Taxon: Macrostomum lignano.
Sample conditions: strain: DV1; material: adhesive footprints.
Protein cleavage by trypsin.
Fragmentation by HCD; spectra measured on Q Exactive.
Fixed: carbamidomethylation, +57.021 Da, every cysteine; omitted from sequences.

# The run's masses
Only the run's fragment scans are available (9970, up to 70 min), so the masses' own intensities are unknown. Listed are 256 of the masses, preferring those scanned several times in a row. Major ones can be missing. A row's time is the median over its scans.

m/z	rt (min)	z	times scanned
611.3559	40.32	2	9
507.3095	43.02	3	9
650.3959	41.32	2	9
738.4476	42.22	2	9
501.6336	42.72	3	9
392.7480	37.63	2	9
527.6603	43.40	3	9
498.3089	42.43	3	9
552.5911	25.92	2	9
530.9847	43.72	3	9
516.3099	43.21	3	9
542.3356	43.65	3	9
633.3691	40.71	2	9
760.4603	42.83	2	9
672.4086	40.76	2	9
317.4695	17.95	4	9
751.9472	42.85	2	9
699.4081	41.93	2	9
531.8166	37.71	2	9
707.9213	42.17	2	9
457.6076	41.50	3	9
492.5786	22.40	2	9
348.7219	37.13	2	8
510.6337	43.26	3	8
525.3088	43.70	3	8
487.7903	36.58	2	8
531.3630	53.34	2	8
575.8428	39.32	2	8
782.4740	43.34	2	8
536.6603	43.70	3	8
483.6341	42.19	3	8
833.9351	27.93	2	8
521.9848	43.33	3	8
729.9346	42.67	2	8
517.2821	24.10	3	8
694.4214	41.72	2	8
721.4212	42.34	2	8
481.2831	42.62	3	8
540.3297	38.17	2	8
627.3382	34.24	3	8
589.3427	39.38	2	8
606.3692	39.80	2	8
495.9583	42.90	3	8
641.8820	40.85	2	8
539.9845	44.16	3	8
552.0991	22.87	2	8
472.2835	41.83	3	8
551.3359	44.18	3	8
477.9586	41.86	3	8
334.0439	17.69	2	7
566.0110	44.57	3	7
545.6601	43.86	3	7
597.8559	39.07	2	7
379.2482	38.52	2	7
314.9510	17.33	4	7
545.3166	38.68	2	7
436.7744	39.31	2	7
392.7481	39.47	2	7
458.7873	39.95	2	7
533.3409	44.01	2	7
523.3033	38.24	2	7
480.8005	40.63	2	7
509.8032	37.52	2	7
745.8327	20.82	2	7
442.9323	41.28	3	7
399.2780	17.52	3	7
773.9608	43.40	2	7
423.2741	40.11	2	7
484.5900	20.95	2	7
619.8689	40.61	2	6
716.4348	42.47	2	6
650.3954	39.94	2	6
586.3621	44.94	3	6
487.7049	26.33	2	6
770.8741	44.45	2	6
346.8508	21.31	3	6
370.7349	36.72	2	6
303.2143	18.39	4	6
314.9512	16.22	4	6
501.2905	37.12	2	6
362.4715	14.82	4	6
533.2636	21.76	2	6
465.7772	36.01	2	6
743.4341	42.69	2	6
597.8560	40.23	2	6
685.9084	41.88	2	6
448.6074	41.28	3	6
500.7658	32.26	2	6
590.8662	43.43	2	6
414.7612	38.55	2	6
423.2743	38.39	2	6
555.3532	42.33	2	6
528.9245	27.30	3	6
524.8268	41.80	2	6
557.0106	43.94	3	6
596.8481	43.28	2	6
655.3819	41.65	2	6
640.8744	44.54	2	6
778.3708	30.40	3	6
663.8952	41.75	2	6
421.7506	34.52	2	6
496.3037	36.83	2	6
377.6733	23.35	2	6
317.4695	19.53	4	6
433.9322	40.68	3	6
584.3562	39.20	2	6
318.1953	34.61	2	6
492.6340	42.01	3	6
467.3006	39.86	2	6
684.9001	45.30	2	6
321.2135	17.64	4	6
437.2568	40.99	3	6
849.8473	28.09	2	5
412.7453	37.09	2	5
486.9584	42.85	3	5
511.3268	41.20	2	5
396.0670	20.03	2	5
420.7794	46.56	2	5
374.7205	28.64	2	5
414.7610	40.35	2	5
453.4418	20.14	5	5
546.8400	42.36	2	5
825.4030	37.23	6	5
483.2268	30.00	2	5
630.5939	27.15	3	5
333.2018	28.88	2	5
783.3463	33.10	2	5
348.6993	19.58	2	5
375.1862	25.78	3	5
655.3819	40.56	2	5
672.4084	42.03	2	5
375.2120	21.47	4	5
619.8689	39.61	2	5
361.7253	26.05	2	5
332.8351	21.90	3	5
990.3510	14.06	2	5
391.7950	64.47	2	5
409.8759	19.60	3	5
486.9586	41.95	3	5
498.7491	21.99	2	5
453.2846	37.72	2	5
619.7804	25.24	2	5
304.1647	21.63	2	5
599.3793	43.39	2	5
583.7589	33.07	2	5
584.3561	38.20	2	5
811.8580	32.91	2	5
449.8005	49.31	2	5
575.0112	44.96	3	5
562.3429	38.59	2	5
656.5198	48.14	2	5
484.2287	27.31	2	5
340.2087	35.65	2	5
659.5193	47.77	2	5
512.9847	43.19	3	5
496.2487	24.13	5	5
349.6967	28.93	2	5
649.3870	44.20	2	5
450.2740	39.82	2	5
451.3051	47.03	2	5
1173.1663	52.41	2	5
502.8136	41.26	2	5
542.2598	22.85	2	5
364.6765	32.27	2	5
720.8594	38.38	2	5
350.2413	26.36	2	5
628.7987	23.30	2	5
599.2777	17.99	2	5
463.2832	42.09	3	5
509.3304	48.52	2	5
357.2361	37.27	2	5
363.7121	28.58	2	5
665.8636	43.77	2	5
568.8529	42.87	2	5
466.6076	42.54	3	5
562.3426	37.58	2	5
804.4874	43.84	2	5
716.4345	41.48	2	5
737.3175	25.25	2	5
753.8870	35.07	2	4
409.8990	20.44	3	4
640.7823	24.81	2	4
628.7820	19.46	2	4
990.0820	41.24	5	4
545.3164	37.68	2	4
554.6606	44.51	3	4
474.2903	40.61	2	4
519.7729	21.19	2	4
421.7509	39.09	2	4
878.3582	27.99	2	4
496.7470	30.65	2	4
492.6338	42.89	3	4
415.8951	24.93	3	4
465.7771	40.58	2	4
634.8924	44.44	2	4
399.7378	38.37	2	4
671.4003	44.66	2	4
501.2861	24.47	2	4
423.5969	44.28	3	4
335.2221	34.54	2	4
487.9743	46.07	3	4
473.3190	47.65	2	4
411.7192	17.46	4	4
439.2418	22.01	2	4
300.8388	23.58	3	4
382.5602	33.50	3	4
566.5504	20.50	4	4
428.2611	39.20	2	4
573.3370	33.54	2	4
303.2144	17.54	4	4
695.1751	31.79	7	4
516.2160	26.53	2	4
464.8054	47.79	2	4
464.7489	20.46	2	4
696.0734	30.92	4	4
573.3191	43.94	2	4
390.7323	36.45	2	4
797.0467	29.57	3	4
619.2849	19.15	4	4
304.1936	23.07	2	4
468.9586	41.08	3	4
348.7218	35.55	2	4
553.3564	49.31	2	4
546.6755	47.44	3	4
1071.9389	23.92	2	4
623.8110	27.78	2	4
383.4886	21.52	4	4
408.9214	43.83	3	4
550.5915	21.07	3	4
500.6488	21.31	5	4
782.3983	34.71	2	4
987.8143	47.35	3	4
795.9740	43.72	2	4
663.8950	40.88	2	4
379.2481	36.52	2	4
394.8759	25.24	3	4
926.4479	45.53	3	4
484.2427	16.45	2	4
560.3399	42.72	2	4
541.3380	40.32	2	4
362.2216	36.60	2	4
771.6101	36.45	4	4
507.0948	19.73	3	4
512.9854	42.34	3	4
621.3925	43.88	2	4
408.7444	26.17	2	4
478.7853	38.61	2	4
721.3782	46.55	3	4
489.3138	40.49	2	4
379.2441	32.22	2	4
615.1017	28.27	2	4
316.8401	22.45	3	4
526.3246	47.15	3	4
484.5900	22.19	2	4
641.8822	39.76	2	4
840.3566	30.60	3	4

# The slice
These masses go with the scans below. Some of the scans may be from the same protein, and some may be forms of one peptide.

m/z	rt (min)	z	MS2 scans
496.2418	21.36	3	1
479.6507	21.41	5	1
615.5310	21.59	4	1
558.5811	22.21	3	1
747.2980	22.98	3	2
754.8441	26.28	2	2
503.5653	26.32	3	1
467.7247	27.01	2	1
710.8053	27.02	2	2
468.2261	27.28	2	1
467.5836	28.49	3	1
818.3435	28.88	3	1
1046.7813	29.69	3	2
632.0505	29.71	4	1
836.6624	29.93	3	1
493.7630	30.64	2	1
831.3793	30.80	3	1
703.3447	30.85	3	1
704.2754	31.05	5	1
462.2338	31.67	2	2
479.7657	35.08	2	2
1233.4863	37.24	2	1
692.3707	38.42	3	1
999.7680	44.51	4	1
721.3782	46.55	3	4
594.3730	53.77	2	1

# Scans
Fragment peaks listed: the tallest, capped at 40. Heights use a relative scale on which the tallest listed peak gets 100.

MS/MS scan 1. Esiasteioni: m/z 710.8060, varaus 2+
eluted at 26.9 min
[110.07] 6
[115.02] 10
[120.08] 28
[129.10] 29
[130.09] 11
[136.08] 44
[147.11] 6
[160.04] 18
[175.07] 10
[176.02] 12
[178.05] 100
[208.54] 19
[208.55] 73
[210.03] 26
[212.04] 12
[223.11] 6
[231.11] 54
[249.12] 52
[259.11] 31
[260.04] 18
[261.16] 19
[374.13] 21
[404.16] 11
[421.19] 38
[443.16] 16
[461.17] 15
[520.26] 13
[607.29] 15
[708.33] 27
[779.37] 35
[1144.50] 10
Leading candidate: EFDSYATSVCNK (99%)
Labelled peaks: 120.08 is imm(F), 129.10 is y1-H2O, 130.09 is y1-NH3, 136.08 is imm(Y), 147.11 is y1, 249.12 is a2, 259.11 is b2-H2O, 261.16 is y2, 374.13 is b3-H2O, 404.16 is y3-NH3, 421.19 is y3, 461.17 is b4-H2O, 520.26 is y4, 607.29 is y5, 708.33 is y6, 779.37 is y7, 1144.50 is y10

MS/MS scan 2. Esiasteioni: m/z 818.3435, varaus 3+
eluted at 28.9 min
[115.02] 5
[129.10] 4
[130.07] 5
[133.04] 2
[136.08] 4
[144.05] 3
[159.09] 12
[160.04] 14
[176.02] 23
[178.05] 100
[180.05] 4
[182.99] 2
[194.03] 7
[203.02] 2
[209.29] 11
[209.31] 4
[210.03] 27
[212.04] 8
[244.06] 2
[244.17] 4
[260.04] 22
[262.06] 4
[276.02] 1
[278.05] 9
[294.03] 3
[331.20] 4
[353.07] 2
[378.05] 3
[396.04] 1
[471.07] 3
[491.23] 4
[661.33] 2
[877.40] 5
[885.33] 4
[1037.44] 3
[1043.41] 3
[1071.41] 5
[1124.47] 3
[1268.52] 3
Leading candidate: YRTCCSGWIGSSCSEAVCSPK with an M+1 precursor (99%)
Labelled peaks: 129.10 is y1-H2O, 133.04 is imm(C(cam)), 136.08 is imm(Y), 159.09 is imm(W), 244.17 is y2, 331.20 is y3, 491.23 is y4, 661.33 is y6, 877.40 is y8, 885.33 is b7, 1037.44 is y9, 1043.41 is a8, 1071.41 is b8, 1124.47 is y10, 1268.52 is y12

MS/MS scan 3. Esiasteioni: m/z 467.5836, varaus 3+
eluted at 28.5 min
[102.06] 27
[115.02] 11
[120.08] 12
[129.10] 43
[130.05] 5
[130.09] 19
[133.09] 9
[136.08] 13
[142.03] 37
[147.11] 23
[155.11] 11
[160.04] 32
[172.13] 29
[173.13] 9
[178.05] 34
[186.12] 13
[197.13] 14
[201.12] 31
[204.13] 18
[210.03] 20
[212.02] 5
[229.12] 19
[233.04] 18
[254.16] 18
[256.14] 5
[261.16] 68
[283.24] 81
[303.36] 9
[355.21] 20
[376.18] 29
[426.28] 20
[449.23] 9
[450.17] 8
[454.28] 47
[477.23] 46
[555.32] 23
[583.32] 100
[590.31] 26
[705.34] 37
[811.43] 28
Leading candidate: RPTVEIDLTDGGK (99%)
Labelled peaks: 102.06 is imm(E), 129.10 is y1-H2O, 130.09 is y1-NH3, 147.11 is y1, 173.13 is int(TV-CO), 186.12 is y2-H2O, 201.12 is int(TV), 204.13 is y2, 229.12 is int(VE), 254.16 is b2, 261.16 is y3, 355.21 is b3, 376.18 is y4, 426.28 is a4, 454.28 is b4, 477.23 is y5, 555.32 is a5, 583.32 is b5, 590.31 is y6, 705.34 is y7, 811.43 is b7

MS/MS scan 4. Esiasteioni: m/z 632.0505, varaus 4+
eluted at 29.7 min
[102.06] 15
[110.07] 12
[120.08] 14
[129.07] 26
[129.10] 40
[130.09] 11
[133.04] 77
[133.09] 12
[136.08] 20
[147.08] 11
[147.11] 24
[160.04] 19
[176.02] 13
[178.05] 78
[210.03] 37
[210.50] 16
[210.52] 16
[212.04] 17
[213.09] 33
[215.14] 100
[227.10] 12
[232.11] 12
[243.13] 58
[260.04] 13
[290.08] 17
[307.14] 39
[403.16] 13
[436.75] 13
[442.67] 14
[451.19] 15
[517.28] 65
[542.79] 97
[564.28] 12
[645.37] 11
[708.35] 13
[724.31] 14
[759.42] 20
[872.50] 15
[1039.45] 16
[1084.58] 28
Leading candidate: IECPESHICVTDPDLNKPICK (90%)
Labelled peaks: 102.06 is imm(E), 110.07 is imm(H), 129.10 is y1-H2O, 130.09 is y1-NH3, 133.04 is imm(C(cam)), 147.11 is y1, 213.09 is int(DP), 215.14 is a2, 227.10 is int(PE), 243.13 is b2, 290.08 is int(EC), 307.14 is y2, 403.16 is b3, 436.75 is y7++, 451.19 is int(PESH), 517.28 is y4, 542.79 is y9++, 564.28 is int(PESHI), 645.37 is y5, 708.35 is y18+++, 724.31 is int(PESHIC), 759.42 is y6, 872.50 is y7, 1084.58 is y9

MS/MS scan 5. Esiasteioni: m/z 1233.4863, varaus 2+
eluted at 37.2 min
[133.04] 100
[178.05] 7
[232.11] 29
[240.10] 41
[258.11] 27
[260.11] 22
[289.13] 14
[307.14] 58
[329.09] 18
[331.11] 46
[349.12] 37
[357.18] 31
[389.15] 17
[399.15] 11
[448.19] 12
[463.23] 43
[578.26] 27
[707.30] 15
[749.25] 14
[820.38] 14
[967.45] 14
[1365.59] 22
Leading candidate: STCVEGCFCPDGEFLEDGVCK (90%)
Labelled peaks: 133.04 is imm(C(cam)), 232.11 is int(CV-CO), 260.11 is int(CV), 289.13 is y2-H2O, 307.14 is y2, 331.11 is b3-H2O, 349.12 is b3, 389.15 is int(CVE), 399.15 is int(PDGE), 448.19 is b4, 463.23 is y4, 578.26 is y5, 707.30 is y6, 820.38 is y7, 967.45 is y8, 1365.59 is y12

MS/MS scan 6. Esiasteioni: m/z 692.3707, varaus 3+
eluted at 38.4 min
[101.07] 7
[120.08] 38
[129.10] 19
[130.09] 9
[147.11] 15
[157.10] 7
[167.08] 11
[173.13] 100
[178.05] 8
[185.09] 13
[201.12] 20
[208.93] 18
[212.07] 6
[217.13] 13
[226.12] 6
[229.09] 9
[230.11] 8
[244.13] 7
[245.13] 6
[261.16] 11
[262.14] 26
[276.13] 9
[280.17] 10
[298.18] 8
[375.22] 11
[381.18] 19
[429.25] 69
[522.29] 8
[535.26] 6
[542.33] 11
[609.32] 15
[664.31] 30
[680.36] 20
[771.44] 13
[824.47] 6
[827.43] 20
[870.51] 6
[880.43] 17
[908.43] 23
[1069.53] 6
Leading candidate: GRSSFEPFPSIVTQIPANK (99%)
Labelled peaks: 101.07 is imm(Q), 120.08 is imm(F), 129.10 is y1-H2O, 130.09 is y1-NH3, 147.11 is y1, 244.13 is y2-NH3, 261.16 is y2, 280.17 is int(PSI-H2O), 298.18 is int(PSI), 381.18 is b7++, 429.25 is y4, 535.26 is b5, 542.33 is y5, 664.31 is b6, 771.44 is y7, 870.51 is y8, 880.43 is a8, 908.43 is b8
Likely interfering peptide: SLNNQFASFIDK (2+), giving 201.12 is b2, 262.14 is y2, 375.22 is y3, 522.29 is y4, 609.32 is y5, 680.36 is y6, 827.43 is y7, 1069.53 is y9

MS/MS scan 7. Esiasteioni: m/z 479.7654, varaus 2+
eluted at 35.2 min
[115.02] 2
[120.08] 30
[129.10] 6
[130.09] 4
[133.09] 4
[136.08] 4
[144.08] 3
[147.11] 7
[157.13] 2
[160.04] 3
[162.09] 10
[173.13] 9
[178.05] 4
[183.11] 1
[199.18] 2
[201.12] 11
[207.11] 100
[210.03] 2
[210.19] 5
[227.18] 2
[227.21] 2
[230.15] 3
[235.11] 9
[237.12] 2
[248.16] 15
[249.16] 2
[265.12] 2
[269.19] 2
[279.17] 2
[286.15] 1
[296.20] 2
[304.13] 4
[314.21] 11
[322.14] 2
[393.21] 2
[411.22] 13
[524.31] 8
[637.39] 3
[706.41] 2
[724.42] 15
Leading candidate: SFSLLYTK (99%)
Labelled peaks: 120.08 is imm(F), 129.10 is y1-H2O, 130.09 is y1-NH3, 136.08 is imm(Y), 147.11 is y1, 173.13 is int(SL-CO), 183.11 is int(SL-H2O), 199.18 is int(LL-CO), 201.12 is int(SL), 207.11 is a2, 227.18 is int(LL), 230.15 is y2-H2O, 235.11 is b2, 237.12 is int(YT-CO), 248.16 is y2, 265.12 is int(YT), 296.20 is int(SLL-H2O), 304.13 is b3-H2O, 314.21 is int(SLL), 322.14 is b3, 393.21 is y3-H2O, 411.22 is y3, 524.31 is y4, 637.39 is y5, 706.41 is y6-H2O, 724.42 is y6

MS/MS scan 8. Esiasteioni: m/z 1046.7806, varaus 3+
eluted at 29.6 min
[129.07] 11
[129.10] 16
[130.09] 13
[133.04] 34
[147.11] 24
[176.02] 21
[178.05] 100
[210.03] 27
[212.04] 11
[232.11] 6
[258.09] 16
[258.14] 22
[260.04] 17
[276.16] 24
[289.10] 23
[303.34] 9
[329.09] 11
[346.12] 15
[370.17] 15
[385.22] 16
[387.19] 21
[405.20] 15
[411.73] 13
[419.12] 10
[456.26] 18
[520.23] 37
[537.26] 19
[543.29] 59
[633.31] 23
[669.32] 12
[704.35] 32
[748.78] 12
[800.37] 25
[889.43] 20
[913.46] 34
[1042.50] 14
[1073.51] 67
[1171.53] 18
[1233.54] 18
Leading candidate: RVEASPCIEECVEGCQCPSGQALDEEK with an M+1 precursor (99%)
Labelled peaks: 129.10 is y1-H2O, 130.09 is y1-NH3, 133.04 is imm(C(cam)), 147.11 is y1, 258.09 is int(PC), 258.14 is y2-H2O, 276.16 is y2, 289.10 is int(CQ), 346.12 is int(GCQ), 370.17 is int(PSGQ), 385.22 is b3, 387.19 is y3-H2O, 405.20 is y3, 419.12 is int(EEC), 456.26 is b4, 520.23 is y4, 537.26 is y10++, 543.29 is b5, 633.31 is y5, 704.35 is y6, 800.37 is b7, 889.43 is y8, 913.46 is b8, 1042.50 is b9, 1073.51 is y10, 1171.53 is b10, 1233.54 is y11

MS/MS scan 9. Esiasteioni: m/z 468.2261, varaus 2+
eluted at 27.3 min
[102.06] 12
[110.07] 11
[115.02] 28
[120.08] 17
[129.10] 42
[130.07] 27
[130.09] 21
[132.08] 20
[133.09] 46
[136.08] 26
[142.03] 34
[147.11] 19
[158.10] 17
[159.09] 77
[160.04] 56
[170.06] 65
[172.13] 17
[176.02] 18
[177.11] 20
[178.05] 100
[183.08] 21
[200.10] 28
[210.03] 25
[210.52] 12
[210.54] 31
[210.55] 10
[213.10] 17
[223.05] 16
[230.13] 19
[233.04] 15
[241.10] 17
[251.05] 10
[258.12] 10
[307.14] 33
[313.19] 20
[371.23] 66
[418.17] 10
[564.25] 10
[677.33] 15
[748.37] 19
Leading candidate: WALEQCK with an M+1 precursor (99%)
Labelled peaks: 102.06 is imm(E), 129.10 is y1-H2O, 130.09 is y1-NH3, 147.11 is y1, 159.09 is imm(W), 230.13 is a2, 258.12 is b2, 307.14 is y2, 418.17 is y3-NH3, 564.25 is y4, 677.33 is y5, 748.37 is y6

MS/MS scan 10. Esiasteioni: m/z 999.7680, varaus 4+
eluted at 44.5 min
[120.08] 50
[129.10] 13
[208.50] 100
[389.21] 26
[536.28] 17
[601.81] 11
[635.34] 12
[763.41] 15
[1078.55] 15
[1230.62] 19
Leading candidate: VPVARPGEDNPSVVVDLTRGGVDEPTFLDTVQVFGNAK with an M+1 precursor (55%); VPVARPGEDN[Deamidated]PSVVVDLTRGGVDEPTFLDTVQVFGNAK (5%); anything else (40%)
Either deamidation, or the instrument picked a heavier isotope.
Labelled peaks under the best match: 120.08 is imm(F), 129.10 is y1-H2O, 389.21 is y4, 536.28 is y5, 635.34 is y6, 763.41 is y7, 1078.55 is y10

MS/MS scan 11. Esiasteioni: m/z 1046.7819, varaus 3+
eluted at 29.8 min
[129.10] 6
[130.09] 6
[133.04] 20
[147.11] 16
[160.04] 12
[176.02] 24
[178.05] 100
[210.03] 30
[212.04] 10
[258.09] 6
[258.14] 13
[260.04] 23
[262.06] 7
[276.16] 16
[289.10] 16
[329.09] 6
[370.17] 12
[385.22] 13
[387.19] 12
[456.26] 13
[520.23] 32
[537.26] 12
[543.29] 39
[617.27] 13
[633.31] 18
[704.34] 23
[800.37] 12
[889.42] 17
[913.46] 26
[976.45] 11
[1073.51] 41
Leading candidate: RVEASPCIEECVEGCQCPSGQALDEEK with an M+1 precursor (99%)
Labelled peaks: 129.10 is y1-H2O, 130.09 is y1-NH3, 133.04 is imm(C(cam)), 147.11 is y1, 258.09 is int(PC), 258.14 is y2-H2O, 276.16 is y2, 289.10 is int(CQ), 370.17 is int(PSGQ), 385.22 is b3, 387.19 is y3-H2O, 456.26 is b4, 520.23 is y4, 537.26 is y10++, 543.29 is b5, 617.27 is y11++, 633.31 is y5, 704.34 is y6, 800.37 is b7, 889.42 is y8, 913.46 is b8, 976.45 is y9, 1073.51 is y10

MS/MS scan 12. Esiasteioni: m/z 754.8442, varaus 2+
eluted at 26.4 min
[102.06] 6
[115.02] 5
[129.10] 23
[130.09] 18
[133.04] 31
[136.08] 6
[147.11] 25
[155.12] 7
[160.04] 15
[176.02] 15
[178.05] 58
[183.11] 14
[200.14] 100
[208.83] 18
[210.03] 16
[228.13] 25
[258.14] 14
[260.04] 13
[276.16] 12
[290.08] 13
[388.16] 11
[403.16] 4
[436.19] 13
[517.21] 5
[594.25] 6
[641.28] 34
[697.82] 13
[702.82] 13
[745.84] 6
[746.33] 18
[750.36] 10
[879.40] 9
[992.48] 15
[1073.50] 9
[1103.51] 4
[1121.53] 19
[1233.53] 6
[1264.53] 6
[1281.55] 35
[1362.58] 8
Leading candidate: NLCELERSACEK (99%)
Labelled peaks: 102.06 is imm(E), 129.10 is y1-H2O, 130.09 is y1-NH3, 133.04 is imm(C(cam)), 147.11 is y1, 200.14 is a2, 228.13 is b2, 258.14 is y2-H2O, 276.16 is y2, 290.08 is int(CE), 388.16 is b3, 403.16 is int(LCE), 436.19 is y3, 517.21 is b4, 594.25 is y5, 641.28 is y10++, 697.82 is y11++, 745.84 is parent-H2O++, 746.33 is parent-NH3++, 750.36 is y6, 879.40 is y7, 992.48 is y8, 1073.50 is b9, 1103.51 is y9-H2O, 1121.53 is y9, 1233.53 is b10, 1264.53 is y10-NH3, 1281.55 is y10, 1362.58 is b11

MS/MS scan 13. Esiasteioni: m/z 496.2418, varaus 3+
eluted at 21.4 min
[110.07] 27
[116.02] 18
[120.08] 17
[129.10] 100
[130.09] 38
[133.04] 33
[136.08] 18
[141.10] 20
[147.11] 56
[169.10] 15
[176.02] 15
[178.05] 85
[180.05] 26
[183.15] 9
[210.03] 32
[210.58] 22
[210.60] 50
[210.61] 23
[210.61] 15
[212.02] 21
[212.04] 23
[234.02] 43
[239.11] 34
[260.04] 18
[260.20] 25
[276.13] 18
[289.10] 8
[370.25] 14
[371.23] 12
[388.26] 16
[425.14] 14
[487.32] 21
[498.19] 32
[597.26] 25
Leading candidate: THSDGVNCQVQIK with an M+1 precursor (99%)
Labelled peaks: 110.07 is imm(H), 129.10 is y1-H2O, 130.09 is y1-NH3, 133.04 is imm(C(cam)), 147.11 is y1, 239.11 is b2, 260.20 is y2, 370.25 is y3-H2O, 371.23 is y3-NH3, 388.26 is y3, 487.32 is y4, 498.19 is b5, 597.26 is b6

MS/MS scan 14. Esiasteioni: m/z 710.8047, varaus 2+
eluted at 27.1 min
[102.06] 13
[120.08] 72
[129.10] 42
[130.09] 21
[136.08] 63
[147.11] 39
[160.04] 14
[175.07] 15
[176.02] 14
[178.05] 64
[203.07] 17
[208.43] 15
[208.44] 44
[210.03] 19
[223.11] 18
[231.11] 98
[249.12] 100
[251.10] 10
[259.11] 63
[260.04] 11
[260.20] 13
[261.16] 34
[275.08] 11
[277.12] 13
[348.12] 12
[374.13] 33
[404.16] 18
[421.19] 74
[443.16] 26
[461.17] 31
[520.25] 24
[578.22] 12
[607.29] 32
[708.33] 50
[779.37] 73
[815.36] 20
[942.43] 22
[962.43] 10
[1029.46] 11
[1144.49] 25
Same precursor as scan 1 and at about the same time. Recurring here: that scan's y1, y2, y3, y4, y5, y6, y7 and y10.
Leading candidate: EFDSYATSVCNK (99%)
Labelled peaks: 102.06 is a1, 120.08 is imm(F), 129.10 is y1-H2O, 130.09 is y1-NH3, 136.08 is imm(Y), 147.11 is y1, 175.07 is int(DS-CO), 203.07 is int(DS), 223.11 is int(SY-CO), 249.12 is a2, 251.10 is int(SY), 259.11 is b2-H2O, 261.16 is y2, 275.08 is int(CN), 277.12 is b2, 374.13 is b3-H2O, 404.16 is y3-NH3, 421.19 is y3, 461.17 is b4-H2O, 520.25 is y4, 607.29 is y5, 708.33 is y6, 779.37 is y7, 942.43 is y8, 1029.46 is y9, 1144.49 is y10

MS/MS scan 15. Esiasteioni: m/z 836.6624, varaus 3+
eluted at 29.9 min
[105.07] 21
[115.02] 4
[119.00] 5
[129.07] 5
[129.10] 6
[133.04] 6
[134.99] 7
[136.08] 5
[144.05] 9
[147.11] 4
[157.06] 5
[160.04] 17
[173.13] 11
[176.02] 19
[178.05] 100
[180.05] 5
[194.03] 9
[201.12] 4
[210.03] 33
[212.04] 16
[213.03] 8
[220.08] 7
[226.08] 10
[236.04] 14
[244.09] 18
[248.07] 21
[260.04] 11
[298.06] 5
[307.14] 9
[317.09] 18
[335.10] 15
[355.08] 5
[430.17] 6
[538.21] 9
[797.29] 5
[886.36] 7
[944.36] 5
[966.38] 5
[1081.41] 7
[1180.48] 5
Leading candidate: SCSIECGSSCSIVHFSGDACCK (99%)
Labelled peaks: 129.10 is y1-H2O, 133.04 is imm(C(cam)), 147.11 is y1, 220.08 is a2, 244.09 is int(GDA), 248.07 is b2, 307.14 is y2, 317.09 is b3-H2O, 335.10 is b3, 430.17 is b4-H2O, 538.21 is y4, 797.29 is y7, 886.36 is y16++, 944.36 is y8, 966.38 is y17++, 1081.41 is y9, 1180.48 is y10

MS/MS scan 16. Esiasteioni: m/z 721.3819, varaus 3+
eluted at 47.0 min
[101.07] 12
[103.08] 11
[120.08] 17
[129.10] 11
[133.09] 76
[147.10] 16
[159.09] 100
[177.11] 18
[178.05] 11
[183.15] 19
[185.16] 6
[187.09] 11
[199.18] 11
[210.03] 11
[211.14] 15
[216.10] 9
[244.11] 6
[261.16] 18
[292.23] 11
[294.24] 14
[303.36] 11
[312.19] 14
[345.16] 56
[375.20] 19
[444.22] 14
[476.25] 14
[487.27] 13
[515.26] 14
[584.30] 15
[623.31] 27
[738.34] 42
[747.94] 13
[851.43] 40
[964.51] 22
Leading candidate: TGWVAPLTGSQVIIDFTNGGK with an M+1 precursor (99%)
Labelled peaks: 101.07 is imm(Q), 120.08 is imm(F), 129.10 is y1-H2O, 159.09 is imm(W), 183.15 is int(PL-CO), 211.14 is int(PL), 216.10 is int(SQ), 244.11 is int(GW), 261.16 is y3, 312.19 is int(PLT), 345.16 is b3, 375.20 is y4, 444.22 is b4, 476.25 is y5, 487.27 is a5, 515.26 is b5, 584.30 is int(PLTGSQ), 623.31 is y6, 738.34 is y7, 851.43 is y8, 964.51 is y9

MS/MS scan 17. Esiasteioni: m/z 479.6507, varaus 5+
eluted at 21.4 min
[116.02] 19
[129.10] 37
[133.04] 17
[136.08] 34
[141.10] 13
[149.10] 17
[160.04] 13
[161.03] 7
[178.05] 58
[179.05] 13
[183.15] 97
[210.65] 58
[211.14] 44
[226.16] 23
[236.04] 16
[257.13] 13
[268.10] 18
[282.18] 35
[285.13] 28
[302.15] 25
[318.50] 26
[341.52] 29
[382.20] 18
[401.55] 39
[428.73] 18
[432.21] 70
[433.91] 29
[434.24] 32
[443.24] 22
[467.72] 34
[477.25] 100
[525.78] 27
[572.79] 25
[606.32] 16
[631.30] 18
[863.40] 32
Leading candidate: VRNTCPKPPPTPIAPCSSERK with an M+2 precursor (90%)
Labelled peaks: 129.10 is y1-H2O, 133.04 is imm(C(cam)), 282.18 is int(PIA), 318.50 is b8+++, 382.20 is y10+++, 428.73 is b7++, 432.21 is y7++, 467.72 is y8++, 477.25 is b8++, 525.78 is b9++, 572.79 is y10++, 606.32 is y5, 631.30 is b5, 863.40 is y7

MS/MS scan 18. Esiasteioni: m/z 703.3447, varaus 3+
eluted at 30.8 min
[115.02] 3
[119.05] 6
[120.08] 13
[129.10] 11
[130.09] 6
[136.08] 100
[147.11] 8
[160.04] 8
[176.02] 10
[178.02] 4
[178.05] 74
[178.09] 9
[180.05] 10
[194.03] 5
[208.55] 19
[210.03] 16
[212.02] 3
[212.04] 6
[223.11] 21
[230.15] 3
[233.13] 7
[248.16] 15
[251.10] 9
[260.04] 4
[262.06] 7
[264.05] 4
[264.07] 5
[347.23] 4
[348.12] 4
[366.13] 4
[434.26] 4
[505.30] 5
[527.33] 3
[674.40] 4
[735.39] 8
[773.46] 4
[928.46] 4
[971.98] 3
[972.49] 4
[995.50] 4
Leading candidate: YSDATGRVFNPYTEASVTK with an M+2 precursor (99%)
Labelled peaks: 120.08 is imm(F), 129.10 is y1-H2O, 130.09 is y1-NH3, 136.08 is imm(Y), 147.11 is y1, 223.11 is a2, 230.15 is y2-H2O, 248.16 is y2, 251.10 is b2, 347.23 is y3, 348.12 is b3-H2O, 366.13 is b3, 434.26 is y4, 505.30 is y5, 735.39 is y7, 928.46 is y17++, 971.98 is y18++, 995.50 is y9

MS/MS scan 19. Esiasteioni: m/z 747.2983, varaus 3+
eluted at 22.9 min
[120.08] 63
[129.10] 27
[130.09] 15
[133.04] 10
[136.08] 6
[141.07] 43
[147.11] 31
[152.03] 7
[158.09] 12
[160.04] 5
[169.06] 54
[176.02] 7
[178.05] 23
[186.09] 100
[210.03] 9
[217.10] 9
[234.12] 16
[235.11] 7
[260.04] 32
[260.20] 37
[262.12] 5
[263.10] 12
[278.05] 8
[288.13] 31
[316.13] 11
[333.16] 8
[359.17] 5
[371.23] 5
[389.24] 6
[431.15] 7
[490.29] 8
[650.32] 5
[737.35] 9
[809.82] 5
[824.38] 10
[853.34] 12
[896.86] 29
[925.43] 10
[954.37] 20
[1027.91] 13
Leading candidate: ANFDSSCRCGCTSSCTELK (99%)
Labelled peaks: 120.08 is imm(F), 129.10 is y1-H2O, 130.09 is y1-NH3, 133.04 is imm(C(cam)), 147.11 is y1, 158.09 is a2, 169.06 is b2-NH3, 186.09 is b2, 234.12 is int(NF-CO), 235.11 is int(FD-CO), 260.20 is y2, 262.12 is int(NF), 263.10 is int(FD), 316.13 is b3-NH3, 333.16 is b3, 371.23 is y3-H2O, 389.24 is y3, 431.15 is b4-NH3, 490.29 is y4, 650.32 is y5, 737.35 is y6, 809.82 is y13++, 824.38 is y7, 853.34 is y14++, 896.86 is y15++, 925.43 is y8, 954.37 is y16++, 1027.91 is y17++

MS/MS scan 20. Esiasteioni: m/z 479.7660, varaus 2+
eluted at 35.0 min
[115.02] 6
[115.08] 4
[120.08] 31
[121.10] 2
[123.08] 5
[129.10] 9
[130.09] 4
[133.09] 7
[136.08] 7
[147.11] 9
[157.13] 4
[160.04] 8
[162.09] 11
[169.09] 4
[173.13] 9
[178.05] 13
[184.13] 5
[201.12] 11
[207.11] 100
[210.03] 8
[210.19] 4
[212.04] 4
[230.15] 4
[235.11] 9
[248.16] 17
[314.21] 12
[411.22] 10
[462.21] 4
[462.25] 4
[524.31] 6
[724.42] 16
The same precursor as scan 7 and at about the same time. The peaks in common include that scan's b2, y1, y2, y3, y4 and y6.
Leading candidate: SFSLLYTK (99%)
Labelled peaks: 120.08 is imm(F), 129.10 is y1-H2O, 130.09 is y1-NH3, 136.08 is imm(Y), 147.11 is y1, 173.13 is int(SL-CO), 201.12 is int(SL), 207.11 is a2, 230.15 is y2-H2O, 235.11 is b2, 248.16 is y2, 314.21 is int(SLL), 411.22 is y3, 524.31 is y4, 724.42 is y6

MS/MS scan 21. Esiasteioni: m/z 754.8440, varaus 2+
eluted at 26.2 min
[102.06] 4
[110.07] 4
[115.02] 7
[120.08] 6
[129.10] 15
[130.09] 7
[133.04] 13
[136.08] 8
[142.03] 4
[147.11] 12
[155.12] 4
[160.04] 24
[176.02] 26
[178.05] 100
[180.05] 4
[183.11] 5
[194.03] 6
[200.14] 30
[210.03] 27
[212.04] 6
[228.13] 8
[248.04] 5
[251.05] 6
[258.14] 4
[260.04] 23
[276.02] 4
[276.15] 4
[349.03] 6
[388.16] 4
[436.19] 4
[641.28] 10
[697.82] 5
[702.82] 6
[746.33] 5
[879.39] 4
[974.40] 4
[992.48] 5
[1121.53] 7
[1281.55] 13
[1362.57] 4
Same precursor as scan 12 and at about the same time. Shared peaks include scan 12's y2, y3, y7, y8, y9, y10, y10++ and y11++.
Leading candidate: NLCELERSACEK (99%)
Labelled peaks: 102.06 is imm(E), 129.10 is y1-H2O, 130.09 is y1-NH3, 133.04 is imm(C(cam)), 147.11 is y1, 200.14 is a2, 228.13 is b2, 258.14 is y2-H2O, 276.15 is y2, 388.16 is b3, 436.19 is y3, 641.28 is y10++, 697.82 is y11++, 746.33 is parent-NH3++, 879.39 is y7, 992.48 is y8, 1121.53 is y9, 1281.55 is y10, 1362.57 is b11

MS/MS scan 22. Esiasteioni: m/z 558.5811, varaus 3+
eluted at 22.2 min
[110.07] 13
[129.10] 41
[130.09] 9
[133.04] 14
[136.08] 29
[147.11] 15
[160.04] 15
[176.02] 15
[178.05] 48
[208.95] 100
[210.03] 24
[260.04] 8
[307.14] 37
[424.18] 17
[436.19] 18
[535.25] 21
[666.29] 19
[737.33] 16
Leading candidate: RVCSCTTAAMVECK with an M+1 precursor (90%)
Labelled peaks: 129.10 is y1-H2O, 130.09 is y1-NH3, 133.04 is imm(C(cam)), 147.11 is y1, 307.14 is y2, 424.18 is b7-H2O++, 436.19 is y3, 535.25 is y4, 666.29 is y5, 737.33 is y6

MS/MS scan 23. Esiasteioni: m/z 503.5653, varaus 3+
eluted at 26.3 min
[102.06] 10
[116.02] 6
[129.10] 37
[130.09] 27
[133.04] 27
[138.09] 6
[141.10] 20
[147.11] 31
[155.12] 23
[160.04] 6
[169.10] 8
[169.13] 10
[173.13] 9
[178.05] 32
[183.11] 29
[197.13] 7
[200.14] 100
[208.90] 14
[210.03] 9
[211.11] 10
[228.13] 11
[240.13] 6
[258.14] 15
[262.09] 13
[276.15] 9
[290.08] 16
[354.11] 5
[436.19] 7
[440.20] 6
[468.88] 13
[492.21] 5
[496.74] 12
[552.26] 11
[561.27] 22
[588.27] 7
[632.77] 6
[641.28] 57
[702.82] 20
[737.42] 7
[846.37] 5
Same neutral mass as scan 12, in a different charge state and at about the same time. Shared peaks include that scan's b2, y1, y2, y3 and y10++.
Leading candidate: NLCELERSACEK (99%)
Labelled peaks: 102.06 is imm(E), 129.10 is y1-H2O, 130.09 is y1-NH3, 133.04 is imm(C(cam)), 147.11 is y1, 200.14 is a2, 211.11 is b2-NH3, 228.13 is b2, 258.14 is y2-H2O, 262.09 is int(CE-CO), 276.15 is y2, 290.08 is int(CE), 436.19 is y3, 440.20 is y7++, 496.74 is y8++, 552.26 is y9-H2O++, 561.27 is y9++, 632.77 is y10-NH3++, 641.28 is y10++

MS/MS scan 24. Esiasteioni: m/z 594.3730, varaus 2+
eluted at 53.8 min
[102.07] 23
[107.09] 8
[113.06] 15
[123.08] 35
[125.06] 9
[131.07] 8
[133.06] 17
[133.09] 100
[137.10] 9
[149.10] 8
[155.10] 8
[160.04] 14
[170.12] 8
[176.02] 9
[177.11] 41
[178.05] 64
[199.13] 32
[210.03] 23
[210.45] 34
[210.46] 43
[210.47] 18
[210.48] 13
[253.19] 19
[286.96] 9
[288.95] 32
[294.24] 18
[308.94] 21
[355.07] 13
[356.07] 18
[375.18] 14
Leading candidate: unassigned

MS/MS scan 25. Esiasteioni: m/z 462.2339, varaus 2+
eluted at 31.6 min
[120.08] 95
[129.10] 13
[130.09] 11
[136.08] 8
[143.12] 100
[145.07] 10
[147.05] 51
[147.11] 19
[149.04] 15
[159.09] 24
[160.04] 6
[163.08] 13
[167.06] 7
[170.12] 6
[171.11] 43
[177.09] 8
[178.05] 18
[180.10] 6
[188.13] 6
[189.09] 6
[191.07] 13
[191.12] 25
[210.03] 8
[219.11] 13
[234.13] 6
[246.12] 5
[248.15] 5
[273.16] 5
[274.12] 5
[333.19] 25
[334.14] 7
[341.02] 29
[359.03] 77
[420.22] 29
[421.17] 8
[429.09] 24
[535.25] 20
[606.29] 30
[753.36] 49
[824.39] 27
Leading candidate: VAFADSWK (99%)
Labelled peaks: 120.08 is imm(F), 129.10 is y1-H2O, 130.09 is y1-NH3, 143.12 is a2, 147.11 is y1, 159.09 is imm(W), 171.11 is b2, 191.12 is int(AF-CO), 219.11 is int(AF), 246.12 is int(SW-CO), 274.12 is int(SW), 333.19 is y2, 334.14 is int(FAD), 420.22 is y3, 421.17 is int(FADS), 535.25 is y4, 606.29 is y5, 753.36 is y6, 824.39 is y7

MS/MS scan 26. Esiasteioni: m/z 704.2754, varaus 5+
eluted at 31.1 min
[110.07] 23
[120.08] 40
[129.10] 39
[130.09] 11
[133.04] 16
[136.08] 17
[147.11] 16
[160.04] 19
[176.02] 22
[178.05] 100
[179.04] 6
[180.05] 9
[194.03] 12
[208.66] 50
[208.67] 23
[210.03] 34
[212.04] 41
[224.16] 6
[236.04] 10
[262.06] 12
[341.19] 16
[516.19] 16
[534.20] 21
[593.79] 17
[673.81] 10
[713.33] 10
Leading candidate: CGTNTVDDDCGTHCVDGCFCPSGRFWDGHK (60%); anything else (40%)
Labelled peaks: 110.07 is imm(H), 120.08 is imm(F), 129.10 is y1-H2O, 130.09 is y1-NH3, 133.04 is a1, 147.11 is y1, 341.19 is y3, 516.19 is b5-H2O, 534.20 is b5, 593.79 is y10++, 673.81 is y11++

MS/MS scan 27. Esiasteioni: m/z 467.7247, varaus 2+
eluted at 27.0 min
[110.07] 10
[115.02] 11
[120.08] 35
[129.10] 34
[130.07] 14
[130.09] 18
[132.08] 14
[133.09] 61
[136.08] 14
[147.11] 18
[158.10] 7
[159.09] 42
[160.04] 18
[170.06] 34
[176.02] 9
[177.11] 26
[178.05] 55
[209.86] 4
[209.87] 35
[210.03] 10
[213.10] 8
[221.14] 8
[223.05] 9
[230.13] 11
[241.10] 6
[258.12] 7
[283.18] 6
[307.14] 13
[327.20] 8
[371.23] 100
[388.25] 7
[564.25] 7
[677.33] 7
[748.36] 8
Leading candidate: WALEQCK (95%)
Labelled peaks: 129.10 is y1-H2O, 130.09 is y1-NH3, 147.11 is y1, 159.09 is imm(W), 230.13 is a2, 258.12 is b2, 307.14 is y2, 564.25 is y4, 677.33 is y5, 748.36 is y6

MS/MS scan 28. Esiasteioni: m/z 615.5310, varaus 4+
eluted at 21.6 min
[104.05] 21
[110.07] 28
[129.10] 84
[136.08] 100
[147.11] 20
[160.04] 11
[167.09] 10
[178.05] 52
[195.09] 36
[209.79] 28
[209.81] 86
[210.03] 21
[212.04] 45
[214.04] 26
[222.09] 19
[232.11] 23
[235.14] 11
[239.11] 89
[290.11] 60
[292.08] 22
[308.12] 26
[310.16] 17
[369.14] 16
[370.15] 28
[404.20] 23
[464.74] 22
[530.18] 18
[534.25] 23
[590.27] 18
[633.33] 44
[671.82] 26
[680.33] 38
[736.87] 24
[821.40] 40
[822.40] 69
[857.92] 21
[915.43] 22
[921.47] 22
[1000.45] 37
Leading candidate: THMCVDNQIQTSDRRPDCPK with an M+1 precursor (99%)
Labelled peaks: 104.05 is imm(M), 110.07 is imm(H), 129.10 is y1-H2O, 147.11 is y1, 239.11 is b2, 310.16 is y7+++, 370.15 is b3, 404.20 is y3, 464.74 is y7++, 530.18 is b4, 671.82 is y11-NH3++, 680.33 is y11++, 736.87 is y12++, 857.92 is y14++, 915.43 is y15++

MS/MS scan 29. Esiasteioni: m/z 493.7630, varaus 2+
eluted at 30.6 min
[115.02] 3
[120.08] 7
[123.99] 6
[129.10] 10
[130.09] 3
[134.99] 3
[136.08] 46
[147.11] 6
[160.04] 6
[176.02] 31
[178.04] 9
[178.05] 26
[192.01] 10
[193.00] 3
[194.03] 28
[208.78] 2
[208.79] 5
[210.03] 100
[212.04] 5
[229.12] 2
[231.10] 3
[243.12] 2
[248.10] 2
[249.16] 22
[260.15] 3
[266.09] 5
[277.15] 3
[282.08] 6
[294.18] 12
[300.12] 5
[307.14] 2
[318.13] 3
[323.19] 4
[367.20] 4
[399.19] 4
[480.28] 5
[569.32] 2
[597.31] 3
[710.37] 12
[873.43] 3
Leading candidate: LYTESVFK (99%)
Labelled peaks: 120.08 is imm(F), 129.10 is y1-H2O, 130.09 is y1-NH3, 136.08 is imm(Y), 147.11 is y1, 249.16 is a2, 277.15 is b2, 294.18 is y2, 300.12 is int(TES-H2O), 318.13 is int(TES), 480.28 is y4, 710.37 is y6, 873.43 is y7

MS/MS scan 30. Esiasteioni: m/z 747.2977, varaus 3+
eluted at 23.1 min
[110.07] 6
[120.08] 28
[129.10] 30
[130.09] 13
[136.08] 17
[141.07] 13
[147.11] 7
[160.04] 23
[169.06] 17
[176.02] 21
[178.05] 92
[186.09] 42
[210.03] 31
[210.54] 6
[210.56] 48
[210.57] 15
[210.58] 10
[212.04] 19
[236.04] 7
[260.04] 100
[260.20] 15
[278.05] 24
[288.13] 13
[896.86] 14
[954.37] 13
The same precursor as scan 19 and at about the same time. The peaks in common include that scan's b2, y1, y2, y15++ and y16++.
Leading candidate: ANFDSSCRCGCTSSCTELK (90%)
Labelled peaks: 120.08 is imm(F), 129.10 is y1-H2O, 130.09 is y1-NH3, 147.11 is y1, 169.06 is b2-NH3, 186.09 is b2, 260.20 is y2, 896.86 is y15++, 954.37 is y16++

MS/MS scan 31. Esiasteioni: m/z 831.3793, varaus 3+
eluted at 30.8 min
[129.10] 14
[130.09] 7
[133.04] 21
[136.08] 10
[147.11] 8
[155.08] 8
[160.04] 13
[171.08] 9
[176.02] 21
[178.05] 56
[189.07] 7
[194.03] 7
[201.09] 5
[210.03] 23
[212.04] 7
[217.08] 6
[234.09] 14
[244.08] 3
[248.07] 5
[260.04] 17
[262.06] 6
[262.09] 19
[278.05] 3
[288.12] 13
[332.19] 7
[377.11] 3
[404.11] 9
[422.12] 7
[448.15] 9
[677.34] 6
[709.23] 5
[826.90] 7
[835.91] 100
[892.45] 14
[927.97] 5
Leading candidate: CTCSEALPGYGSSEVRSATFGGAK (90%)
Labelled peaks: 129.10 is y1-H2O, 130.09 is y1-NH3, 133.04 is a1, 136.08 is imm(Y), 147.11 is y1, 155.08 is int(PG), 201.09 is int(EA), 217.08 is int(SE), 234.09 is a2, 244.08 is b2-H2O, 248.07 is int(CS), 262.09 is b2, 288.12 is int(SEA), 332.19 is y4, 377.11 is int(CSE), 404.11 is b3-H2O, 422.12 is b3, 448.15 is int(CSEA), 677.34 is y14++, 709.23 is b6, 826.90 is y17-H2O++, 835.91 is y17++, 892.45 is y18++, 927.97 is y19++

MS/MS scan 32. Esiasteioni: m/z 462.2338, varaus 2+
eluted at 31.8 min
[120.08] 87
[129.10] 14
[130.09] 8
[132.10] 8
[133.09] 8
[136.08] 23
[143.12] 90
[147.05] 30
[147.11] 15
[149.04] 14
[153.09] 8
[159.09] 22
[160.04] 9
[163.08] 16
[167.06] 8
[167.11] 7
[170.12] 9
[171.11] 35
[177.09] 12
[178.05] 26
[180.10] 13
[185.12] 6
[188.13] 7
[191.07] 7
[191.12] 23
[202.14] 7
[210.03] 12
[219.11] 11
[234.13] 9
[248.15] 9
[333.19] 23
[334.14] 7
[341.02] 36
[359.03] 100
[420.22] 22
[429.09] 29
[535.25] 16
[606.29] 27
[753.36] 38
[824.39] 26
Same precursor as scan 25 and at about the same time. Shared peaks include that scan's b2, y1, y2, y3, y4, y5, y6 and y7.
Leading candidate: VAFADSWK (99%)
Labelled peaks: 120.08 is imm(F), 129.10 is y1-H2O, 130.09 is y1-NH3, 143.12 is a2, 147.11 is y1, 159.09 is imm(W), 171.11 is b2, 191.12 is int(AF-CO), 219.11 is int(AF), 333.19 is y2, 334.14 is int(FAD), 420.22 is y3, 535.25 is y4, 606.29 is y5, 753.36 is y6, 824.39 is y7

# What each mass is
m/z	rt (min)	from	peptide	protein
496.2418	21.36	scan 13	THSDGVNCQVQIK with an M+1 precursor	VWFD domain-containing protein (A0A267GUZ7)
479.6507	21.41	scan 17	VRNTCPKPPPTPIAPCSSERK with an M+2 precursor	VWFD domain-containing protein (A0A267GUZ7)
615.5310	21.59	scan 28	THMCVDNQIQTSDRRPDCPK with an M+1 precursor	VWFD domain-containing protein (A0A267GUZ7)
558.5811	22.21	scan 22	RVCSCTTAAMVECK with an M+1 precursor	VWFD domain-containing protein (A0A267GUZ7)
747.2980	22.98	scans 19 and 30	ANFDSSCRCGCTSSCTELK	VWFD domain-containing protein (A0A267GUZ7)
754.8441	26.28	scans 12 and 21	NLCELERSACEK	Uncharacterized protein (A0A267GDJ0)
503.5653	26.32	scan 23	NLCELERSACEK	Uncharacterized protein (A0A267GDJ0)
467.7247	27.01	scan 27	WALEQCK	VWFD domain-containing protein (A0A267GUZ7)
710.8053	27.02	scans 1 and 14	EFDSYATSVCNK	VWFD domain-containing protein (A0A267GUZ7)
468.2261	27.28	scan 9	WALEQCK with an M+1 precursor	VWFD domain-containing protein (A0A267GUZ7)
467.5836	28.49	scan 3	RPTVEIDLTDGGK	VWFD domain-containing protein (A0A267GUZ7)
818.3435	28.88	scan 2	YRTCCSGWIGSSCSEAVCSPK with an M+1 precursor	VWFD domain-containing protein (A0A267GUZ7)
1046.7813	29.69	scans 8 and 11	RVEASPCIEECVEGCQCPSGQALDEEK with an M+1 precursor	VWFD domain-containing protein (A0A267GUZ7)
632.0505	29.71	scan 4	IECPESHICVTDPDLNKPICK	Uncharacterized protein (A0A267GDJ0)
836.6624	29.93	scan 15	SCSIECGSSCSIVHFSGDACCK	VWFD domain-containing protein (A0A267GUZ7)
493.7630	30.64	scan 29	LYTESVFK	VWFD domain-containing protein (A0A267GUZ7)
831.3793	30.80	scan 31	CTCSEALPGYGSSEVRSATFGGAK	VWFD domain-containing protein (A0A267GUZ7)
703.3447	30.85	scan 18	YSDATGRVFNPYTEASVTK with an M+2 precursor	VWFD domain-containing protein (A0A267GUZ7)
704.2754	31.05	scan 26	CGTNTVDDDCGTHCVDGCFCPSGRFWDGHK (uncertain)	VWFD domain-containing protein (A0A267GUZ7), if the peptide is right
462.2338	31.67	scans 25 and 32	VAFADSWK	VWFD domain-containing protein (A0A267GUZ7)
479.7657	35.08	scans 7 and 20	SFSLLYTK	VWFD domain-containing protein (A0A267GUZ7)
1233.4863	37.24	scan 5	STCVEGCFCPDGEFLEDGVCK	VWFD domain-containing protein (A0A267GUZ7)
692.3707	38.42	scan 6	GRSSFEPFPSIVTQIPANK	VWFD domain-containing protein (A0A267GUZ7)
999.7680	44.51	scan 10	VPVARPGEDNPSVVVDLTRGGVDEPTFLDTVQVFGNAK with an M+1 precursor (uncertain)	VWFD domain-containing protein (A0A267GUZ7), if the peptide is right
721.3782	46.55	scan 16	TGWVAPLTGSQVIIDFTNGGK with an M+1 precursor	VWFD domain-containing protein (A0A267GUZ7)
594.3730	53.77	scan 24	not assigned	-

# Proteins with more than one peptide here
- Scans 1, 2, 3, 5, 6, 7, 8, 9, 11, 13, 14, 15, 16, 17, 18, 19, 20, 22, 25, 27, 28, 29, 30, 31 and 32: 19 peptides of VWFD domain-containing protein (BOX15_Mlig026350g1, A0A267GUZ7). These scans cover residues 61-94, 821-840, 850-856, 923-949, 1254-1282, 1390-1410, 2059-2080, 2274-2287, 2315-2333, 2365-2388, 2541-2560, 2770-2788, 2955-2962, 3068-3088, 3114-3132 and 3243-3255 of its 7972 residues. Scans 10 and 26 may belong here too.
- Scans 4, 12, 21 and 23: 2 peptides of Uncharacterized protein (BOX15_Mlig025420g2, A0A267GDJ0). These scans cover residues 3977-3997 and 4152-4163 of its 4265 residues.